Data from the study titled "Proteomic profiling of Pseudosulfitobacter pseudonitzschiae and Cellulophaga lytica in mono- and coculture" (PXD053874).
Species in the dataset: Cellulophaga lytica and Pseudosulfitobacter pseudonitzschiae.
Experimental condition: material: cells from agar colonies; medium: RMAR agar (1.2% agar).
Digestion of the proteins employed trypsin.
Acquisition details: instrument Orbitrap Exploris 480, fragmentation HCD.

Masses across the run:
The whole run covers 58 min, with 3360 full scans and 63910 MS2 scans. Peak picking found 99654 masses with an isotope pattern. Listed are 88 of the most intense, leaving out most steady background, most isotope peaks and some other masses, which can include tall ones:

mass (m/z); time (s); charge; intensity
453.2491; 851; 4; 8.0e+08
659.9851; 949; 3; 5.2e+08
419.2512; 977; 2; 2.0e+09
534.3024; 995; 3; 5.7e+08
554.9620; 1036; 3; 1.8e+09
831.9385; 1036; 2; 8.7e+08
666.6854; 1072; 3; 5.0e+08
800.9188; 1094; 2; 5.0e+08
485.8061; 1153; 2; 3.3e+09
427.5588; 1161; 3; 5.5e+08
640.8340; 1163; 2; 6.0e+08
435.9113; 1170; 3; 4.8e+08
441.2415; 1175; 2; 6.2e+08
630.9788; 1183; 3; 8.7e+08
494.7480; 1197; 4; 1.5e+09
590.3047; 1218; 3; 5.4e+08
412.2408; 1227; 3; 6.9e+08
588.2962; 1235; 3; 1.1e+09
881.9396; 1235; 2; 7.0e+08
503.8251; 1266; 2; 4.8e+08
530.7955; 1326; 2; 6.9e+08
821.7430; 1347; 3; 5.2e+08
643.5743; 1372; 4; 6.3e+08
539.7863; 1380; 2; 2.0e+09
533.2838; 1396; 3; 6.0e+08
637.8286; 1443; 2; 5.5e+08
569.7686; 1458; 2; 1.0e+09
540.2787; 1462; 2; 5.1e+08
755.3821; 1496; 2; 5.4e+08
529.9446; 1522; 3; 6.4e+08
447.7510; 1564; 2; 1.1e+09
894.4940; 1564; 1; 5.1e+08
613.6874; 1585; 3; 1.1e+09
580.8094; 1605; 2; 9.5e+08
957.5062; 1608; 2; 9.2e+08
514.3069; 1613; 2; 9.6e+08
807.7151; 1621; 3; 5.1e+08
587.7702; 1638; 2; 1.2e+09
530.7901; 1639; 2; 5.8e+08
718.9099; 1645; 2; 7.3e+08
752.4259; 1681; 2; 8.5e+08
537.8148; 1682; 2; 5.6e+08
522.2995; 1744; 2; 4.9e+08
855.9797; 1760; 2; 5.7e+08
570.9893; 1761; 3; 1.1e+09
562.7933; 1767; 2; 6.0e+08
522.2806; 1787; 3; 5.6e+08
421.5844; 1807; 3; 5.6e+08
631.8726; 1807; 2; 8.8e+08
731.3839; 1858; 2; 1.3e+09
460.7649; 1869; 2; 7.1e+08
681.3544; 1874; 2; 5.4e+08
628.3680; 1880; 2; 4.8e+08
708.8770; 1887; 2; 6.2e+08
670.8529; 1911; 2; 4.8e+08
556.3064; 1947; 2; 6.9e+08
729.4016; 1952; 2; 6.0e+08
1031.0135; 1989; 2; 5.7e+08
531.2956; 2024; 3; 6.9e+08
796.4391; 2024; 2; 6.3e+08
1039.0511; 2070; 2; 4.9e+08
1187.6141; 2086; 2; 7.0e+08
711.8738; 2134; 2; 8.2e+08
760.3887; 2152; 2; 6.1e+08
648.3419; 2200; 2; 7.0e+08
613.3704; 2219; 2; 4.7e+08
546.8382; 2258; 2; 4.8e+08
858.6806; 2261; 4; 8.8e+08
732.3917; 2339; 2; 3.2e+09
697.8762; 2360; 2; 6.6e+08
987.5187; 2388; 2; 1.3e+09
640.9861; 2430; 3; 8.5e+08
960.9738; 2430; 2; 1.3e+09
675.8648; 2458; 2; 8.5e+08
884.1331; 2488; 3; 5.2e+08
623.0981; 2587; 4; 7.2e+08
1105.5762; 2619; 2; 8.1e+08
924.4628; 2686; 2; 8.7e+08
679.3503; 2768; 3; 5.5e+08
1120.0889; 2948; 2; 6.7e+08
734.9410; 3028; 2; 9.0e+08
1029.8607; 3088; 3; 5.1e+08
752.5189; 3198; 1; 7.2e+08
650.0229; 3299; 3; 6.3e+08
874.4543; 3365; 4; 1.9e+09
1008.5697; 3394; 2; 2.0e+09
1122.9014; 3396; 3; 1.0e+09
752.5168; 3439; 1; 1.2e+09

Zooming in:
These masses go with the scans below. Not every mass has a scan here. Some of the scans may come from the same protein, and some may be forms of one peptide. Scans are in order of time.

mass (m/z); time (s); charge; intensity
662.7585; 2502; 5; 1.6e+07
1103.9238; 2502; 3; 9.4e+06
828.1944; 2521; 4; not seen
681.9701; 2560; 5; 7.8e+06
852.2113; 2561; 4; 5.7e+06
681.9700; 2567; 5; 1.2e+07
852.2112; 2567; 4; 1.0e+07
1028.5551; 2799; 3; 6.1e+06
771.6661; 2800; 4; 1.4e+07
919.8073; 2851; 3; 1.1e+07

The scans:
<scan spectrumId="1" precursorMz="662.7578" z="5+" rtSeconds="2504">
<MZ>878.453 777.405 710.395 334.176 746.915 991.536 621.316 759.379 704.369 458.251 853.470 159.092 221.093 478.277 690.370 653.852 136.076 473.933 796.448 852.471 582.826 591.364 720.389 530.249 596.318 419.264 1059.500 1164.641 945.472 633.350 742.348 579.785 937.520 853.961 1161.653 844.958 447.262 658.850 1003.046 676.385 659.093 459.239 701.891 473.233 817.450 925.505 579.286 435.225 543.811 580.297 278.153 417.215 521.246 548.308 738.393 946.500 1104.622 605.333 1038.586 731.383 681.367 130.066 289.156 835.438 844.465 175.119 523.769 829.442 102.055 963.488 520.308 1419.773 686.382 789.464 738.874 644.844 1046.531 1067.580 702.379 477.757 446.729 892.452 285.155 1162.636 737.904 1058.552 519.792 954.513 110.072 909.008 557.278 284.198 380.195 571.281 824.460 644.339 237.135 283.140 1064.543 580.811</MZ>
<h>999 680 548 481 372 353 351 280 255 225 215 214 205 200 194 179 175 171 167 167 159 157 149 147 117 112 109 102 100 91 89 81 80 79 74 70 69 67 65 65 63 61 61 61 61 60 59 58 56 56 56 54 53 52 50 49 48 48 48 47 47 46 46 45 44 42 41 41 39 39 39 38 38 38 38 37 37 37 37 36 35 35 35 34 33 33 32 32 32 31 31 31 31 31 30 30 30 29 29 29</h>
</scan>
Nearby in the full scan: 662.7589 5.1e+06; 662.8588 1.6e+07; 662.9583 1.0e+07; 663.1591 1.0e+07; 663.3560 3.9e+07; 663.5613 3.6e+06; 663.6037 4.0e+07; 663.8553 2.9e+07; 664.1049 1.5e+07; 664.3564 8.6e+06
Top hit: HVAGLIEDGATLQMGIGNIPNAVLSNLGNHKR
Match probability: 90%
Marked peaks:
102.055 imm(E)
110.072 imm(H)
175.119 y(1)
237.135 b(2)
283.140 int PNA
284.198 int GLI
285.155 int IGN
446.729 b(9)(2+)
473.933 y(13)(3+)
478.277 b(5)
519.792 y(9)(2+)
523.769 b(11)-18(2+)
591.364 b(6)
644.339 b(13)-18(2+)
644.844 b(13)-18(2+) isotope
701.891 y(13)-17(2+)
710.395 y(13)(2+)
738.874 b(15)-17(2+)
835.438 b(8)
852.471 y(16)(2+)
892.452 b(9)
909.008 y(17)(2+)
925.505 y(8)
937.520 y(18)(2+)
945.472 b(10)-18
963.488 b(10)
1003.046 y(19)(2+)
1038.586 y(9)
1046.531 b(11)-18
1058.552 y(20)-17(2+)
1064.543 b(11)
1419.773 y(13)

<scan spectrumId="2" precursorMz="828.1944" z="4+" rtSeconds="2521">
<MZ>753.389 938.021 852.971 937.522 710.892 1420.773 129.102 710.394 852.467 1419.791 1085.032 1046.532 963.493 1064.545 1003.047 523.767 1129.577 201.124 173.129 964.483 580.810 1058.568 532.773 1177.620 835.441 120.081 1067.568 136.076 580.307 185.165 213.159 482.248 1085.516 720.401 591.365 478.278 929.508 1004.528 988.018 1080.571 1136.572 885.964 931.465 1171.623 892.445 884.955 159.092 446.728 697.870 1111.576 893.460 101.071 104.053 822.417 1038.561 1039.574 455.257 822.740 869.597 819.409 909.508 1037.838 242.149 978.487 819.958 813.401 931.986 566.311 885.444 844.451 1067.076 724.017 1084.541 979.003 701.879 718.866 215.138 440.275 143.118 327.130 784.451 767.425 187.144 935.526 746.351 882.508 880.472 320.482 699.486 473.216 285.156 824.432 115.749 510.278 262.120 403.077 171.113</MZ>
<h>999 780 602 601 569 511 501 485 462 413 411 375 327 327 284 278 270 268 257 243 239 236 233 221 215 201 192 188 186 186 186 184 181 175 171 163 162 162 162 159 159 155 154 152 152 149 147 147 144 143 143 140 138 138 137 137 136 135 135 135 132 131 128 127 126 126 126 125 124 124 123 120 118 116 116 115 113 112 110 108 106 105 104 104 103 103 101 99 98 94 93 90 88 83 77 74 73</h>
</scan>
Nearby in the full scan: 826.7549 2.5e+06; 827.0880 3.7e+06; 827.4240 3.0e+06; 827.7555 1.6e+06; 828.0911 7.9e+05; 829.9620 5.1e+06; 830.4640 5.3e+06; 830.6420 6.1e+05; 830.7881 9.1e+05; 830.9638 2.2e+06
Same neutral mass as scan 1, at another charge and at about the same time. Recurring here: scan 1's b(9)(2+), b(10), b(11), y(13), y(13)(2+), y(16)(2+), y(18)(2+) and y(19)(2+).
Top hit: HVAGLIEDGATLQMGIGNIPNAVLSNLGNHKR
Match probability: 90%
Marked peaks:
101.071 imm(Q)
104.053 imm(M)
242.149 y(6)(3+)
285.156 int IGN
440.275 y(3)
446.728 b(9)(2+)
478.278 b(5)
482.248 b(10)(2+)
523.767 b(11)-18(2+)
532.773 b(11)(2+)
580.307 b(12)-18(2+)
580.810 b(12)-18(2+) isotope
591.365 b(6)
701.879 y(13)-17(2+)
710.394 y(13)(2+)
710.892 y(13)(2+) isotope
718.866 b(14)(2+)
720.401 b(7)
835.441 b(8)
852.467 y(16)(2+)
852.971 y(16)(2+) isotope
892.445 b(9)
937.522 y(18)(2+)
938.021 y(18)(2+) isotope
963.493 b(10)
1003.047 y(19)(2+)
1038.561 y(9)
1039.574 y(9) isotope
1046.532 b(11)-18
1058.568 y(20)-17(2+)
1064.545 b(11)
1067.076 y(20)(2+)
1136.572 b(23)(2+)
1177.620 b(12)
1419.791 y(13)

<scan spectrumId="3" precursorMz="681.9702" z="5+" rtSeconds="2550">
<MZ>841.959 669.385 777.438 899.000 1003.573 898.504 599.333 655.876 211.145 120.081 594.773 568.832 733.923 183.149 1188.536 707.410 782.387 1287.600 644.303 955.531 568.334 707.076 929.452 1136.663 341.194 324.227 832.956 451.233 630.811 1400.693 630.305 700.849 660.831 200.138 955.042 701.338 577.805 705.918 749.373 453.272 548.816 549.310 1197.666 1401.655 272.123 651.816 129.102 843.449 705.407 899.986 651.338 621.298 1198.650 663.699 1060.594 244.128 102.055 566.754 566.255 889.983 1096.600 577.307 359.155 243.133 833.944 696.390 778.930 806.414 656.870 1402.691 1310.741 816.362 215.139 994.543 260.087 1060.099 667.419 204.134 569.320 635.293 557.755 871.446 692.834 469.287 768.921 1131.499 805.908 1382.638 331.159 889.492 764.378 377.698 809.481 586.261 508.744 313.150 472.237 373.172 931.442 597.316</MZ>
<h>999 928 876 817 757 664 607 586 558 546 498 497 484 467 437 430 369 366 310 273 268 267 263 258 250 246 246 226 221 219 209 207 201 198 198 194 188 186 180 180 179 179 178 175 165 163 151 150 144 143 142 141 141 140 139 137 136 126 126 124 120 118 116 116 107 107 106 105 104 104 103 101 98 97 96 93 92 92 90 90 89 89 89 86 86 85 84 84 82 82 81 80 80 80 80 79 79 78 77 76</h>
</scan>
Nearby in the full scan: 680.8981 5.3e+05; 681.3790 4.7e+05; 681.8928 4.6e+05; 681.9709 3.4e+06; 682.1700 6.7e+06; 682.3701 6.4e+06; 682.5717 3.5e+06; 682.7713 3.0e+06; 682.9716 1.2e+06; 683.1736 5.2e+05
Top hit: LGIHTEMFSDGVLPLIESGVITGEDKVVKHGK
Match probability: 99%
Marked peaks:
102.055 imm(E)
120.081 imm(F)
129.102 y(1)-18
183.149 int LP-28
204.134 y(2)
211.145 int LP
215.139 int IT
243.133 int IE
244.128 int DK
260.087 int SDG
272.123 int DGV
324.227 int LPL
341.194 y(3)
359.155 int SDGV
373.172 int EDK
453.272 int PLIE
469.287 y(4)
472.237 int EDKV
508.744 b(9)(2+)
548.816 y(10)(2+)
566.255 b(10)(2+)
566.754 b(10)(2+) isotope
594.773 b(11)(2+)
599.333 y(11)(2+)
635.293 b(12)-18(2+)
644.303 b(12)(2+)
651.338 b(6)
655.876 y(12)(2+)
667.419 y(6)
669.385 y(19)(3+)
696.390 y(13)-18(2+)
700.849 b(13)(2+)
705.407 y(13)(2+)
707.076 y(20)(3+)
707.410 y(20)(3+) isotope
733.923 y(14)(2+)
749.373 b(14)(2+)
764.378 b(7)-18
768.921 y(15)-17(2+)
777.438 y(15)(2+)
782.387 b(7)
805.908 b(15)(2+)
806.414 b(15)(2+) isotope
832.956 y(16)-18(2+)
841.959 y(16)(2+)
889.492 y(17)-18(2+)
889.983 y(17)-17(2+)
898.504 y(17)(2+)
899.000 y(17)(2+) isotope
929.452 b(8)
955.042 y(18)(2+)
994.543 y(19)-18(2+)
1003.573 y(19)(2+)
1060.099 y(20)(2+)
1060.594 y(20)(2+) isotope
1096.600 y(10)
1131.499 b(10)
1188.536 b(11)
1197.666 y(11)
1287.600 b(12)
1310.741 y(12)
1400.693 b(13)

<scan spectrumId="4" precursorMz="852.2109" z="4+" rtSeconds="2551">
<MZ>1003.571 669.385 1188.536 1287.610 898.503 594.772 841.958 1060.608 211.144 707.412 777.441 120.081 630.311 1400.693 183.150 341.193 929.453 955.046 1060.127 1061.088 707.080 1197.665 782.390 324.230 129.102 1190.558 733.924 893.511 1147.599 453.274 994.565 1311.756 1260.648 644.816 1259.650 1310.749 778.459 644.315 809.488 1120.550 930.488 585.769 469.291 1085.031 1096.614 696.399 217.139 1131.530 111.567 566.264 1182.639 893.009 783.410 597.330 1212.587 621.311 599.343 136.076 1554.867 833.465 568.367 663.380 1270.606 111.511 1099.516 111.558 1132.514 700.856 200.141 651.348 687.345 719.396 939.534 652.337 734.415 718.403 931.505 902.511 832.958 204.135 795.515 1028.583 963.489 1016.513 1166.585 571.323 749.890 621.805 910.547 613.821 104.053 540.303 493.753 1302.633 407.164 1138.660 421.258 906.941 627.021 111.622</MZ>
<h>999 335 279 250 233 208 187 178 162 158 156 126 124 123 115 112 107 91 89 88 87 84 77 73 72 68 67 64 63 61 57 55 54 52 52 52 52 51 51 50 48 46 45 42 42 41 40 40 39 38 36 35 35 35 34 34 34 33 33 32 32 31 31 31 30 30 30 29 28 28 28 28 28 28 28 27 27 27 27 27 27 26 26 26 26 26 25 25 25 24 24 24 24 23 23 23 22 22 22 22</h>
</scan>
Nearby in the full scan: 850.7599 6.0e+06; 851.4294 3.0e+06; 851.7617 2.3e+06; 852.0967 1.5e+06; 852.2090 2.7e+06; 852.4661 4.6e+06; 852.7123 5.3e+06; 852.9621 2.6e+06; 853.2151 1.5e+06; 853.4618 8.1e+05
The same neutral mass as scan 3, at another charge and at about the same time. Recurring here: that scan's y(14)(2+), y(15)(2+), y(16)(2+), y(17)(2+), y(18)(2+), y(19)(2+), y(19)(3+) and y(20)(3+).
Top hit: LGIHTEMFSDGVLPLIESGVITGEDKVVKHGK
Match probability: 99%
Marked peaks:
104.053 imm(M)
120.081 imm(F)
129.102 y(1)-18
183.150 int LP-28
204.135 y(2)
211.144 int LP
324.230 int LPL
341.193 y(3)
421.258 b(4)
453.274 int PLIE
469.291 y(4)
540.303 y(10)-17(2+)
566.264 b(10)(2+)
585.769 b(11)-18(2+)
594.772 b(11)(2+)
597.330 int PLIESG
599.343 y(11)(2+)
644.315 b(12)(2+)
644.816 b(12)(2+) isotope
651.348 b(6)
669.385 y(19)(3+)
696.399 y(13)-18(2+)
700.856 b(13)(2+)
707.080 y(20)(3+)
707.412 y(20)(3+) isotope
733.924 y(14)(2+)
777.441 y(15)(2+)
782.390 b(7)
795.515 y(7)
832.958 y(16)-18(2+)
833.465 y(16)-18(2+) isotope
841.958 y(16)(2+)
898.503 y(17)(2+)
910.547 y(8)
929.453 b(8)
955.046 y(18)(2+)
994.565 y(19)-18(2+)
1003.571 y(19)(2+)
1096.614 y(10)
1131.530 b(10)
1188.536 b(11)
1197.665 y(11)
1287.610 b(12)
1310.749 y(12)
1311.756 y(12) isotope
1400.693 b(13)

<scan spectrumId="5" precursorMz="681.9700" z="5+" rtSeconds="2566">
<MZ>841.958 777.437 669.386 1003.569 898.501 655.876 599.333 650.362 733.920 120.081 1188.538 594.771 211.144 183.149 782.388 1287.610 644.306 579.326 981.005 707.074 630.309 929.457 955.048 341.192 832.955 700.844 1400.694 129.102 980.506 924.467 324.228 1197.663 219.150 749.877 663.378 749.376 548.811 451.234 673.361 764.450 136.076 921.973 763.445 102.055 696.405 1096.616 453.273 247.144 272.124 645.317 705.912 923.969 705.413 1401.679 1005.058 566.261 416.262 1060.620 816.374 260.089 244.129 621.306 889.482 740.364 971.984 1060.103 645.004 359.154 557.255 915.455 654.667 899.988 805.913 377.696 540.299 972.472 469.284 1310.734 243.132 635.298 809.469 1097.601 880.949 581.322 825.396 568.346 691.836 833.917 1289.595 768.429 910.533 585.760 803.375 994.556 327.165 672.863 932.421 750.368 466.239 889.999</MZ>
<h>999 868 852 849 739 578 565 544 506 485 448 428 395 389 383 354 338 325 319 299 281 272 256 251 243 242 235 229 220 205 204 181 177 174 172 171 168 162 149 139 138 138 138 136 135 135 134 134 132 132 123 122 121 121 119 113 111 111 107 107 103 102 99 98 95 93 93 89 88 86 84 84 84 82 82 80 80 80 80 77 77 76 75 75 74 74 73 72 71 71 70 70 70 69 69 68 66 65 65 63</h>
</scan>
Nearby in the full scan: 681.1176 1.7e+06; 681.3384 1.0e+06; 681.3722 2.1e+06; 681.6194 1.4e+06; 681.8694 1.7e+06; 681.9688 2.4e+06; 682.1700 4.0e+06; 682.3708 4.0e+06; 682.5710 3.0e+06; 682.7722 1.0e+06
Same neutral mass as scan 4, in a different charge state and at about the same time. The peaks in common include that scan's y(14)(2+), y(15)(2+), y(16)(2+), y(17)(2+), y(18)(2+), y(19)(2+), y(19)(3+) and y(20)(3+).
Top hit: LGIHTEMFSDGVLPLIESGVITGEDKVVKHGK
Match probability: 99%
Marked peaks:
102.055 imm(E)
120.081 imm(F)
129.102 y(1)-18
183.149 int LP-28
211.144 int LP
243.132 int IE
244.129 int DK
260.089 int SDG
272.124 int DGV
324.228 int LPL
341.192 y(3)
359.154 int SDGV
453.273 int PLIE
469.284 y(4)
540.299 y(10)-17(2+)
548.811 y(10)(2+)
557.255 b(10)-18(2+)
566.261 b(10)(2+)
585.760 b(11)-18(2+)
594.771 b(11)(2+)
599.333 y(11)(2+)
635.298 b(12)-18(2+)
644.306 b(12)(2+)
655.876 y(12)(2+)
669.386 y(19)(3+)
691.836 b(13)-18(2+)
696.405 y(13)-18(2+)
700.844 b(13)(2+)
705.413 y(13)(2+)
705.912 y(13)(2+) isotope
707.074 y(20)(3+)
733.920 y(14)(2+)
740.364 b(14)-18(2+)
749.376 b(14)(2+)
749.877 b(14)(2+) isotope
768.429 y(15)-18(2+)
777.437 y(15)(2+)
782.388 b(7)
805.913 b(15)(2+)
832.955 y(16)-18(2+)
841.958 y(16)(2+)
889.482 y(17)-18(2+)
889.999 y(17)-17(2+)
898.501 y(17)(2+)
910.533 y(8)
929.457 b(8)
955.048 y(18)(2+)
994.556 y(19)-18(2+)
1003.569 y(19)(2+)
1060.103 y(20)(2+)
1096.616 y(10)
1188.538 b(11)
1197.663 y(11)
1287.610 b(12)
1310.734 y(12)
1400.694 b(13)
Apparently also in the isolation window: DNGKPFVEMKDREIVSLIAYLQR (4+), giving y(3) 416.262, y(4) 579.326, y(5) 650.362, y(6) 763.445

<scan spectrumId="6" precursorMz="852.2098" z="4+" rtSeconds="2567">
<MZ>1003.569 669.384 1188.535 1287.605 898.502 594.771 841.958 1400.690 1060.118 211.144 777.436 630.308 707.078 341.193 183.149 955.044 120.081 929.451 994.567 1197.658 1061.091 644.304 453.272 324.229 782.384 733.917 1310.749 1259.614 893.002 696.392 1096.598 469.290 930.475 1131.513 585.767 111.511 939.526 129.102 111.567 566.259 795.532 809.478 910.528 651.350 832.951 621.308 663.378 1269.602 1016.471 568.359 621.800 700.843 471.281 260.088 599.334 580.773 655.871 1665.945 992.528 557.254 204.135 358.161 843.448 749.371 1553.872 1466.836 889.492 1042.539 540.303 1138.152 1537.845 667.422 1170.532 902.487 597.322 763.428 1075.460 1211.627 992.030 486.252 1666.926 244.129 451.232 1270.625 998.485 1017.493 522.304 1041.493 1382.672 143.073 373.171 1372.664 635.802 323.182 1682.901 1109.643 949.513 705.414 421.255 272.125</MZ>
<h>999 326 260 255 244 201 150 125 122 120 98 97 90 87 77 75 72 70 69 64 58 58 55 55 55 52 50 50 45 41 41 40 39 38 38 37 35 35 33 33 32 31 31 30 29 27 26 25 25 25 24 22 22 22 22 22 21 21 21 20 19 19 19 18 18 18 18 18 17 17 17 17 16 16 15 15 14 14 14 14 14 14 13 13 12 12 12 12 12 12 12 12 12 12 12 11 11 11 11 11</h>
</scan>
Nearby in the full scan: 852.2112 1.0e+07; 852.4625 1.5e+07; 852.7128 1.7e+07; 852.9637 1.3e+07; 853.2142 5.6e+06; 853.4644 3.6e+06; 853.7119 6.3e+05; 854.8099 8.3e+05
The same neutral mass as scan 5, at another charge and at about the same time. Shared peaks include scan 5's y(15)(2+), y(16)(2+), y(17)(2+), y(18)(2+), y(19)(2+), y(19)(3+), y(20)(2+) and y(20)(3+).
Top hit: LGIHTEMFSDGVLPLIESGVITGEDKVVKHGK
Match probability: 99%
Marked peaks:
120.081 imm(F)
129.102 y(1)-18
183.149 int LP-28
204.135 y(2)
211.144 int LP
244.129 int DK
260.088 int SDG
272.125 int DGV
323.182 y(3)-18
324.229 int LPL
341.193 y(3)
373.171 int EDK
421.255 b(4)
453.272 int PLIE
469.290 y(4)
522.304 b(5)
540.303 y(10)-17(2+)
557.254 b(10)-18(2+)
566.259 b(10)(2+)
568.359 y(5)
585.767 b(11)-18(2+)
594.771 b(11)(2+)
597.322 int PLIESG
599.334 y(11)(2+)
644.304 b(12)(2+)
651.350 b(6)
655.871 y(12)(2+)
667.422 y(6)
669.384 y(19)(3+)
696.392 y(13)-18(2+)
700.843 b(13)(2+)
705.414 y(13)(2+)
707.078 y(20)(3+)
733.917 y(14)(2+)
749.371 b(14)(2+)
777.436 y(15)(2+)
782.384 b(7)
795.532 y(7)
832.951 y(16)-18(2+)
841.958 y(16)(2+)
889.492 y(17)-18(2+)
898.502 y(17)(2+)
929.451 b(8)
955.044 y(18)(2+)
994.567 y(19)-18(2+)
998.485 b(9)-18
1003.569 y(19)(2+)
1016.471 b(9)
1060.118 y(20)(2+)
1096.598 y(10)
1109.643 y(21)(2+)
1131.513 b(10)
1138.152 y(22)(2+)
1170.532 b(11)-18
1188.535 b(11)
1197.658 y(11)
1259.614 a(12)
1269.602 b(12)-18
1287.605 b(12)
1310.749 y(12)
1382.672 b(13)-18
1400.690 b(13)
1466.836 y(14)
1553.872 y(15)
1682.901 y(16)

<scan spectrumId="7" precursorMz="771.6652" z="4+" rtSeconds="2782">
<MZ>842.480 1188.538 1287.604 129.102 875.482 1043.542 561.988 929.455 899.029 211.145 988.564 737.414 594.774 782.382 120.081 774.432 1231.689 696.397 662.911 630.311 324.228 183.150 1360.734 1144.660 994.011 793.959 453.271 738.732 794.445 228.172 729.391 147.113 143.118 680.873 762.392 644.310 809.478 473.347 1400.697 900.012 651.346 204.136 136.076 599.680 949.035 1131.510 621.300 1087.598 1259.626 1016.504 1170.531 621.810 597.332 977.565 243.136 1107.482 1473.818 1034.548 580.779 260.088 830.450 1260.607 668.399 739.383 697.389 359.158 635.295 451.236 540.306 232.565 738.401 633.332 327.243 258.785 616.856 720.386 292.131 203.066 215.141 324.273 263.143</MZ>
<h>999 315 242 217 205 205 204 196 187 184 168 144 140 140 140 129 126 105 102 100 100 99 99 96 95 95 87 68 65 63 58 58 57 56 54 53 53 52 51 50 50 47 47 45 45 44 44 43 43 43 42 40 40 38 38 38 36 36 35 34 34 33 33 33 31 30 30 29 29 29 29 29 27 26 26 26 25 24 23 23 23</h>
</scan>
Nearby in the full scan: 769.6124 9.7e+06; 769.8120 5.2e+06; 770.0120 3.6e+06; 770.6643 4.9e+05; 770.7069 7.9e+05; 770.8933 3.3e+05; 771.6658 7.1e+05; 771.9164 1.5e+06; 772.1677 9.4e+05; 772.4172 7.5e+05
Relative to scan 6, this peptide measures about 322.18 Da lighter. The peaks in common include scan 6's b(7), b(8), b(10), b(11), b(11)(2+), b(12), b(12)(2+) and b(13). Shifted by that mass: that scan's y(4) to 147.113 (y(1) here), y(7) to 473.347 (y(4) here), y(10) to 774.432 (y(7) here), y(11) to 875.482 (y(8) here), y(12) to 988.564 (y(9) here).
Top hit: LGIHTEMFSDGVLPLIESGVITGEDKVVK
Match probability: 99%
Marked peaks:
120.081 imm(F)
129.102 y(1)-18
143.118 a(2)
147.113 y(1)
183.150 int LP-28
203.066 int SD
211.145 int LP
215.141 int IT
228.172 y(2)-18
243.136 int IE
260.088 int SDG
324.228 int LPL
359.158 int SDGV
453.271 int PLIE
473.347 y(4)
540.306 int PLIES
561.988 y(16)(3+)
594.774 b(11)(2+)
599.680 y(17)(3+)
633.332 b(6)-18
635.295 b(12)-18(2+)
644.310 b(12)(2+)
651.346 b(6)
680.873 y(13)(2+)
737.414 y(14)(2+)
774.432 y(7)
782.382 b(7)
793.959 y(15)(2+)
842.480 y(16)(2+)
875.482 y(8)
899.029 y(17)(2+)
929.455 b(8)
988.564 y(9)
1016.504 b(9)
1131.510 b(10)
1144.660 y(11)
1170.531 b(11)-18
1188.538 b(11)
1231.689 y(12)
1287.604 b(12)
1360.734 y(13)
1400.697 b(13)
1473.818 y(14)

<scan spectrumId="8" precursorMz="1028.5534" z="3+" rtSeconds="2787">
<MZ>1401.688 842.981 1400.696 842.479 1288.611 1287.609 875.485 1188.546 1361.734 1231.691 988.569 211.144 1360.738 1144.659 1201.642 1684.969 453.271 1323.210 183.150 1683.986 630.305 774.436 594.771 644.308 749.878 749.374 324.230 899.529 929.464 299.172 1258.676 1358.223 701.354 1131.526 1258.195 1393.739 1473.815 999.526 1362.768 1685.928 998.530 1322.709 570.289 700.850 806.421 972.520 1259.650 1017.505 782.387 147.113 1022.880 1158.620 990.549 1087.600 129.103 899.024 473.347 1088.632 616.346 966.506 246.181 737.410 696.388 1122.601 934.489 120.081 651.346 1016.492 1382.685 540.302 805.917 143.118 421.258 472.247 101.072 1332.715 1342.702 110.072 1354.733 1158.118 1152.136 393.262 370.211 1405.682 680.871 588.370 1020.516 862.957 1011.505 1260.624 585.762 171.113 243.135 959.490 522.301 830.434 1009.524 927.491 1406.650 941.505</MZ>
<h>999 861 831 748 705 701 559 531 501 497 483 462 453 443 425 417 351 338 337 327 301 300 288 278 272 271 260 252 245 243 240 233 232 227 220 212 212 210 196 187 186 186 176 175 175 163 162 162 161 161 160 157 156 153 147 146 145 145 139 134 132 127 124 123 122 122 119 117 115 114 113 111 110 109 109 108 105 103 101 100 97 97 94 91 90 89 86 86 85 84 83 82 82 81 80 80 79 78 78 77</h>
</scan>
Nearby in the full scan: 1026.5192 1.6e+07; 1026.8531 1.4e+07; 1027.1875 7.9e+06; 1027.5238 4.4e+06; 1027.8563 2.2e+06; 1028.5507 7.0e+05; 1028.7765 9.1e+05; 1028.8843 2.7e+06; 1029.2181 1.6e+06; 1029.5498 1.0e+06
The same neutral mass as scan 7, in a different charge state and at about the same time. The peaks in common include that scan's y(11), y(12), y(13), y(13)(2+), y(14), y(14)(2+), y(16)(2+) and y(17)(2+).
Top hit: LGIHTEMFSDGVLPLIESGVITGEDKVVK
Match probability: 99%
Marked peaks:
110.072 imm(H)
120.081 imm(F)
129.103 y(1)-18
143.118 a(2)
147.113 y(1)
171.113 b(2)
183.150 int LP-28
211.144 int LP
243.135 int IE
246.181 y(2)
324.230 int LPL
393.262 a(4)
421.258 b(4)
453.271 int PLIE
473.347 y(4)
522.301 b(5)
540.302 int PLIES
585.762 b(11)-18(2+)
588.370 y(5)
594.771 b(11)(2+)
616.346 y(12)(2+)
644.308 b(12)(2+)
651.346 b(6)
680.871 y(13)(2+)
700.850 b(13)(2+)
701.354 b(13)(2+) isotope
737.410 y(14)(2+)
749.374 b(14)(2+)
749.878 b(14)(2+) isotope
774.436 y(7)
782.387 b(7)
805.917 b(15)(2+)
806.421 b(15)(2+) isotope
842.479 y(16)(2+)
842.981 y(16)(2+) isotope
875.485 y(8)
899.024 y(17)(2+)
899.529 y(17)(2+) isotope
929.464 b(8)
988.569 y(9)
1016.492 b(9)
1022.880 precursor-17(3+)
1131.526 b(10)
1144.659 y(11)
1188.546 b(11)
1231.691 y(12)
1287.609 b(12)
1288.611 b(12) isotope
1323.210 y(25)-18(2+)
1360.738 y(13)
1361.734 y(13) isotope
1382.685 b(13)-18
1400.696 b(13)
1401.688 b(13) isotope
1473.815 y(14)

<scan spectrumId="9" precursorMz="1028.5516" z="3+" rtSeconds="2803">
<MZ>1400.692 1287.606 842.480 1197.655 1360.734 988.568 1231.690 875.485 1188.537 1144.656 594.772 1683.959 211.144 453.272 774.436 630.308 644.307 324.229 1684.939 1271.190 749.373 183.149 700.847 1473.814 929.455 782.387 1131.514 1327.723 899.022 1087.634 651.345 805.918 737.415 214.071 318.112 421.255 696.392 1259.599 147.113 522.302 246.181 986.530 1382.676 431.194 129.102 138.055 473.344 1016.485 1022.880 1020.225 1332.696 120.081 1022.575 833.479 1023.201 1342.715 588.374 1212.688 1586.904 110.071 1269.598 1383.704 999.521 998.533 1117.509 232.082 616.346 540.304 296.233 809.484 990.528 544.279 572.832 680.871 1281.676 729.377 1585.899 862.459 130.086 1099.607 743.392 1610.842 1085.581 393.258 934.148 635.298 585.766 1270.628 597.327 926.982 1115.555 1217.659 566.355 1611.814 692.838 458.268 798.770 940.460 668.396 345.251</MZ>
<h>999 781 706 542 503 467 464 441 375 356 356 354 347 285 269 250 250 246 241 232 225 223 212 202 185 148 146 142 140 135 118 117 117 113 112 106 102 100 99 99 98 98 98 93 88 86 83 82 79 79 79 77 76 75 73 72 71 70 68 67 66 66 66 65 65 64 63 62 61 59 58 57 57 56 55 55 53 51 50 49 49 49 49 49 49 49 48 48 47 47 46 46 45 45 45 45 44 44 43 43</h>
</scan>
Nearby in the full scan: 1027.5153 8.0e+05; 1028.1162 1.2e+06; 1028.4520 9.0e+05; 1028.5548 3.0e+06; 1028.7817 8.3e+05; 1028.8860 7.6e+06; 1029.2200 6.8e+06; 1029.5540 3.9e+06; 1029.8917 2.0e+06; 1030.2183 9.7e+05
The same neutral mass as scan 7, at another charge and at about the same time. Shared peaks include that scan's y(11), y(12), y(13), y(13)(2+), y(14), y(14)(2+), y(16)(2+) and y(17)(2+).
Top hit: LGIHTEMFSDGVLPLIESGVITGEDKVVK
Match probability: 99%
Marked peaks:
110.071 imm(H)
120.081 imm(F)
129.102 y(1)-18
130.086 y(1)-17
147.113 y(1)
183.149 int LP-28
211.144 int LP
246.181 y(2)
324.229 int LPL
345.251 y(3)
393.258 a(4)
421.255 b(4)
453.272 int PLIE
473.344 y(4)
522.302 b(5)
540.304 int PLIES
572.832 y(11)(2+)
585.766 b(11)-18(2+)
588.374 y(5)
594.772 b(11)(2+)
597.327 int PLIESG
616.346 y(12)(2+)
635.298 b(12)-18(2+)
644.307 b(12)(2+)
651.345 b(6)
680.871 y(13)(2+)
700.847 b(13)(2+)
737.415 y(14)(2+)
749.373 b(14)(2+)
774.436 y(7)
782.387 b(7)
805.918 b(15)(2+)
833.479 y(16)-18(2+)
842.480 y(16)(2+)
862.459 b(16)(2+)
875.485 y(8)
899.022 y(17)(2+)
926.982 b(17)(2+)
929.455 b(8)
934.148 y(26)(3+)
988.568 y(9)
1016.485 b(9)
1022.880 precursor-17(3+)
1087.634 y(10)
1131.514 b(10)
1144.656 y(11)
1188.537 b(11)
1231.690 y(12)
1269.598 b(12)-18
1281.676 y(24)(2+)
1287.606 b(12)
1342.715 y(13)-18
1360.734 y(13)
1382.676 b(13)-18
1400.692 b(13)
1473.814 y(14)
1586.904 y(15)
1610.842 b(15)
1683.959 y(16)

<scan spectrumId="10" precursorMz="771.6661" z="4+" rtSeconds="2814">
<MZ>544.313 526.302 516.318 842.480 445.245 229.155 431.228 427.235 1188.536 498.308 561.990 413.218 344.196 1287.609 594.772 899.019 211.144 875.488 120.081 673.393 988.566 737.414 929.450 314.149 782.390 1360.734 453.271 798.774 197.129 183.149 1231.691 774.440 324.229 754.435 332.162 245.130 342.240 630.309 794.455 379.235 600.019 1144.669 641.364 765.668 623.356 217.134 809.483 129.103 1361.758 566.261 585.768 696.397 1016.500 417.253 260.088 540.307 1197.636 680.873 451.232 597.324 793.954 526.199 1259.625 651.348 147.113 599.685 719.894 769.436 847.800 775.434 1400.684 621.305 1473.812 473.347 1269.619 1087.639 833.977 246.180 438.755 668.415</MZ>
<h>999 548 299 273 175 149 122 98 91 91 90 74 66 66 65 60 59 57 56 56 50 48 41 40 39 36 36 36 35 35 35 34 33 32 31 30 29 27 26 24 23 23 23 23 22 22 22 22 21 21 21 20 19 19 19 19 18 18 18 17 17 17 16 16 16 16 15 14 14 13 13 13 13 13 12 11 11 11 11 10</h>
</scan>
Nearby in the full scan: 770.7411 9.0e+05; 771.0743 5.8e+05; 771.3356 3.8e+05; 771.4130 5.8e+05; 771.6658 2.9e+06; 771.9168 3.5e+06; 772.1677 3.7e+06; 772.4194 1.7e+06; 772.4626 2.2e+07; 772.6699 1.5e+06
Same neutral mass as scan 9, in a different charge state and at about the same time. Shared peaks include scan 9's y(11), y(12), y(13), y(13)(2+), y(14), y(14)(2+), y(16)(2+) and y(17)(2+).
Top hit: LGIHTEMFSDGVLPLIESGVITGEDKVVK
Match probability: 99%
Marked peaks:
120.081 imm(F)
129.103 y(1)-18
147.113 y(1)
183.149 int LP-28
211.144 int LP
229.155 y(2)-17
246.180 y(2)
260.088 int SDG
324.229 int LPL
453.271 int PLIE
473.347 y(4)
540.307 int PLIES
544.313 y(10)(2+)
561.990 y(16)(3+)
566.261 b(10)(2+)
585.768 b(11)-18(2+)
594.772 b(11)(2+)
597.324 int PLIESG
599.685 y(17)(3+)
600.019 y(17)(3+) isotope
623.356 a(6)
651.348 b(6)
680.873 y(13)(2+)
737.414 y(14)(2+)
774.440 y(7)
782.390 b(7)
793.954 y(15)(2+)
794.455 y(15)(2+) isotope
833.977 y(16)-17(2+)
842.480 y(16)(2+)
875.488 y(8)
899.019 y(17)(2+)
929.450 b(8)
988.566 y(9)
1016.500 b(9)
1087.639 y(10)
1144.669 y(11)
1188.536 b(11)
1231.691 y(12)
1287.609 b(12)
1360.734 y(13)
1400.684 b(13)
1473.812 y(14)

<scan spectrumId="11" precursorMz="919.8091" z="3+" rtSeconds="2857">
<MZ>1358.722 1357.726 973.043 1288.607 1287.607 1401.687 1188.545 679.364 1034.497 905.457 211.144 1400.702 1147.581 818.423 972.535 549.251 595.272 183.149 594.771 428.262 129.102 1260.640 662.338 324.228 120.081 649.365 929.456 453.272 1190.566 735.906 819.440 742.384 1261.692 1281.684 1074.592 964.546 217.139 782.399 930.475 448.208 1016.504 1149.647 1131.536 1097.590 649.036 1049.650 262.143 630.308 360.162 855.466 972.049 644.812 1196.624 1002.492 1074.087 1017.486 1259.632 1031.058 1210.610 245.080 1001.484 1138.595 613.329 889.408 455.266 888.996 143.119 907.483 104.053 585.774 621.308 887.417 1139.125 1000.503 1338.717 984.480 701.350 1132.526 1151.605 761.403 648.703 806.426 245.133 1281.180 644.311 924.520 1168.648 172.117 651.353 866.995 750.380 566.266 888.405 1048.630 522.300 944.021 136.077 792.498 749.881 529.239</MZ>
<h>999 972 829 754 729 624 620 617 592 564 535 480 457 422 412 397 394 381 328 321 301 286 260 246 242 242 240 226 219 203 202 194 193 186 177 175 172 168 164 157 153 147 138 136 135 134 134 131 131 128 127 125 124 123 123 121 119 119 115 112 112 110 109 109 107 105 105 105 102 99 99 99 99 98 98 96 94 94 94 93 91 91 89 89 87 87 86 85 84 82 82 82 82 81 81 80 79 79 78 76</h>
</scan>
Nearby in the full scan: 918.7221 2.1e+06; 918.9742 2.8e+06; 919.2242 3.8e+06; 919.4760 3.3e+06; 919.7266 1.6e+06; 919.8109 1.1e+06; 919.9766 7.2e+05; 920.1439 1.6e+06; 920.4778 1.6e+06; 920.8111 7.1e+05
Compared with scan 7, the neutral mass is about 326.23 Da lighter. Shared peaks include scan 7's b(7), b(8), b(9), b(11), b(11)(2+), b(12), b(12)(2+) and b(13). Shifted by that mass: that scan's y(7) to 448.208 (y(4) here), y(8) to 549.251 (y(5) here), y(9) to 662.338 (y(6) here), y(11) to 818.423 (y(8) here), y(12) to 905.457 (y(9) here).
Top hit: LGIHTEMFSDGVLPLIESGVITGEDK
Match probability: 99%
Marked peaks:
104.053 imm(M)
120.081 imm(F)
129.102 y(1)-18
143.119 a(2)
262.143 y(2)
324.228 int LPL
448.208 y(4)
453.272 int PLIE
522.300 b(5)
549.251 y(5)
566.266 b(10)(2+)
585.774 b(11)-18(2+)
594.771 b(11)(2+)
595.272 b(11)(2+) isotope
644.311 b(12)(2+)
644.812 b(12)(2+) isotope
651.353 b(6)
662.338 y(6)
679.364 y(13)(2+)
735.906 y(14)(2+)
761.403 y(7)
782.399 b(7)
818.423 y(8)
905.457 y(9)
929.456 b(8)
1016.504 b(9)
1017.486 y(10)-17
1034.497 y(10)
1131.536 b(10)
1147.581 y(11)
1188.545 b(11)
1287.607 b(12)
1288.607 b(12) isotope
1357.726 y(13)
1358.722 y(13) isotope
1400.702 b(13)

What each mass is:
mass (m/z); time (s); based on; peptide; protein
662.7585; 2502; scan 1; HVAGLIEDGATLQMGIGNIPNAVLSNLGNHKR; Acetyl-CoA hydrolase/transferase (F0REA3)
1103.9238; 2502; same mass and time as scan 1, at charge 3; HVAGLIEDGATLQMGIGNIPNAVLSNLGNHKR; Acetyl-CoA hydrolase/transferase (F0REA3)
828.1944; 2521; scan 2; HVAGLIEDGATLQMGIGNIPNAVLSNLGNHKR; Acetyl-CoA hydrolase/transferase (F0REA3)
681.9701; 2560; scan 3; LGIHTEMFSDGVLPLIESGVITGEDKVVKHGK; Acetyl-CoA hydrolase/transferase (F0REA3)
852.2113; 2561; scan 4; LGIHTEMFSDGVLPLIESGVITGEDKVVKHGK; Acetyl-CoA hydrolase/transferase (F0REA3)
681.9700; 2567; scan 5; LGIHTEMFSDGVLPLIESGVITGEDKVVKHGK; Acetyl-CoA hydrolase/transferase (F0REA3)
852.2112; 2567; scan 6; LGIHTEMFSDGVLPLIESGVITGEDKVVKHGK; Acetyl-CoA hydrolase/transferase (F0REA3)
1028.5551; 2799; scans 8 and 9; LGIHTEMFSDGVLPLIESGVITGEDKVVK; Acetyl-CoA hydrolase/transferase (F0REA3)
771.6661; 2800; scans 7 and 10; LGIHTEMFSDGVLPLIESGVITGEDKVVK; Acetyl-CoA hydrolase/transferase (F0REA3)
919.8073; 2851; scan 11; LGIHTEMFSDGVLPLIESGVITGEDK; Acetyl-CoA hydrolase/transferase (F0REA3)

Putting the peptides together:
- Scans 1, 2, 3, 4, 5, 6, 7, 8, 9, 10 and 11: 4 peptides of Acetyl-CoA hydrolase/transferase (Celly_2056, F0REA3). These scans cover residues 193-256 of its 422 residues.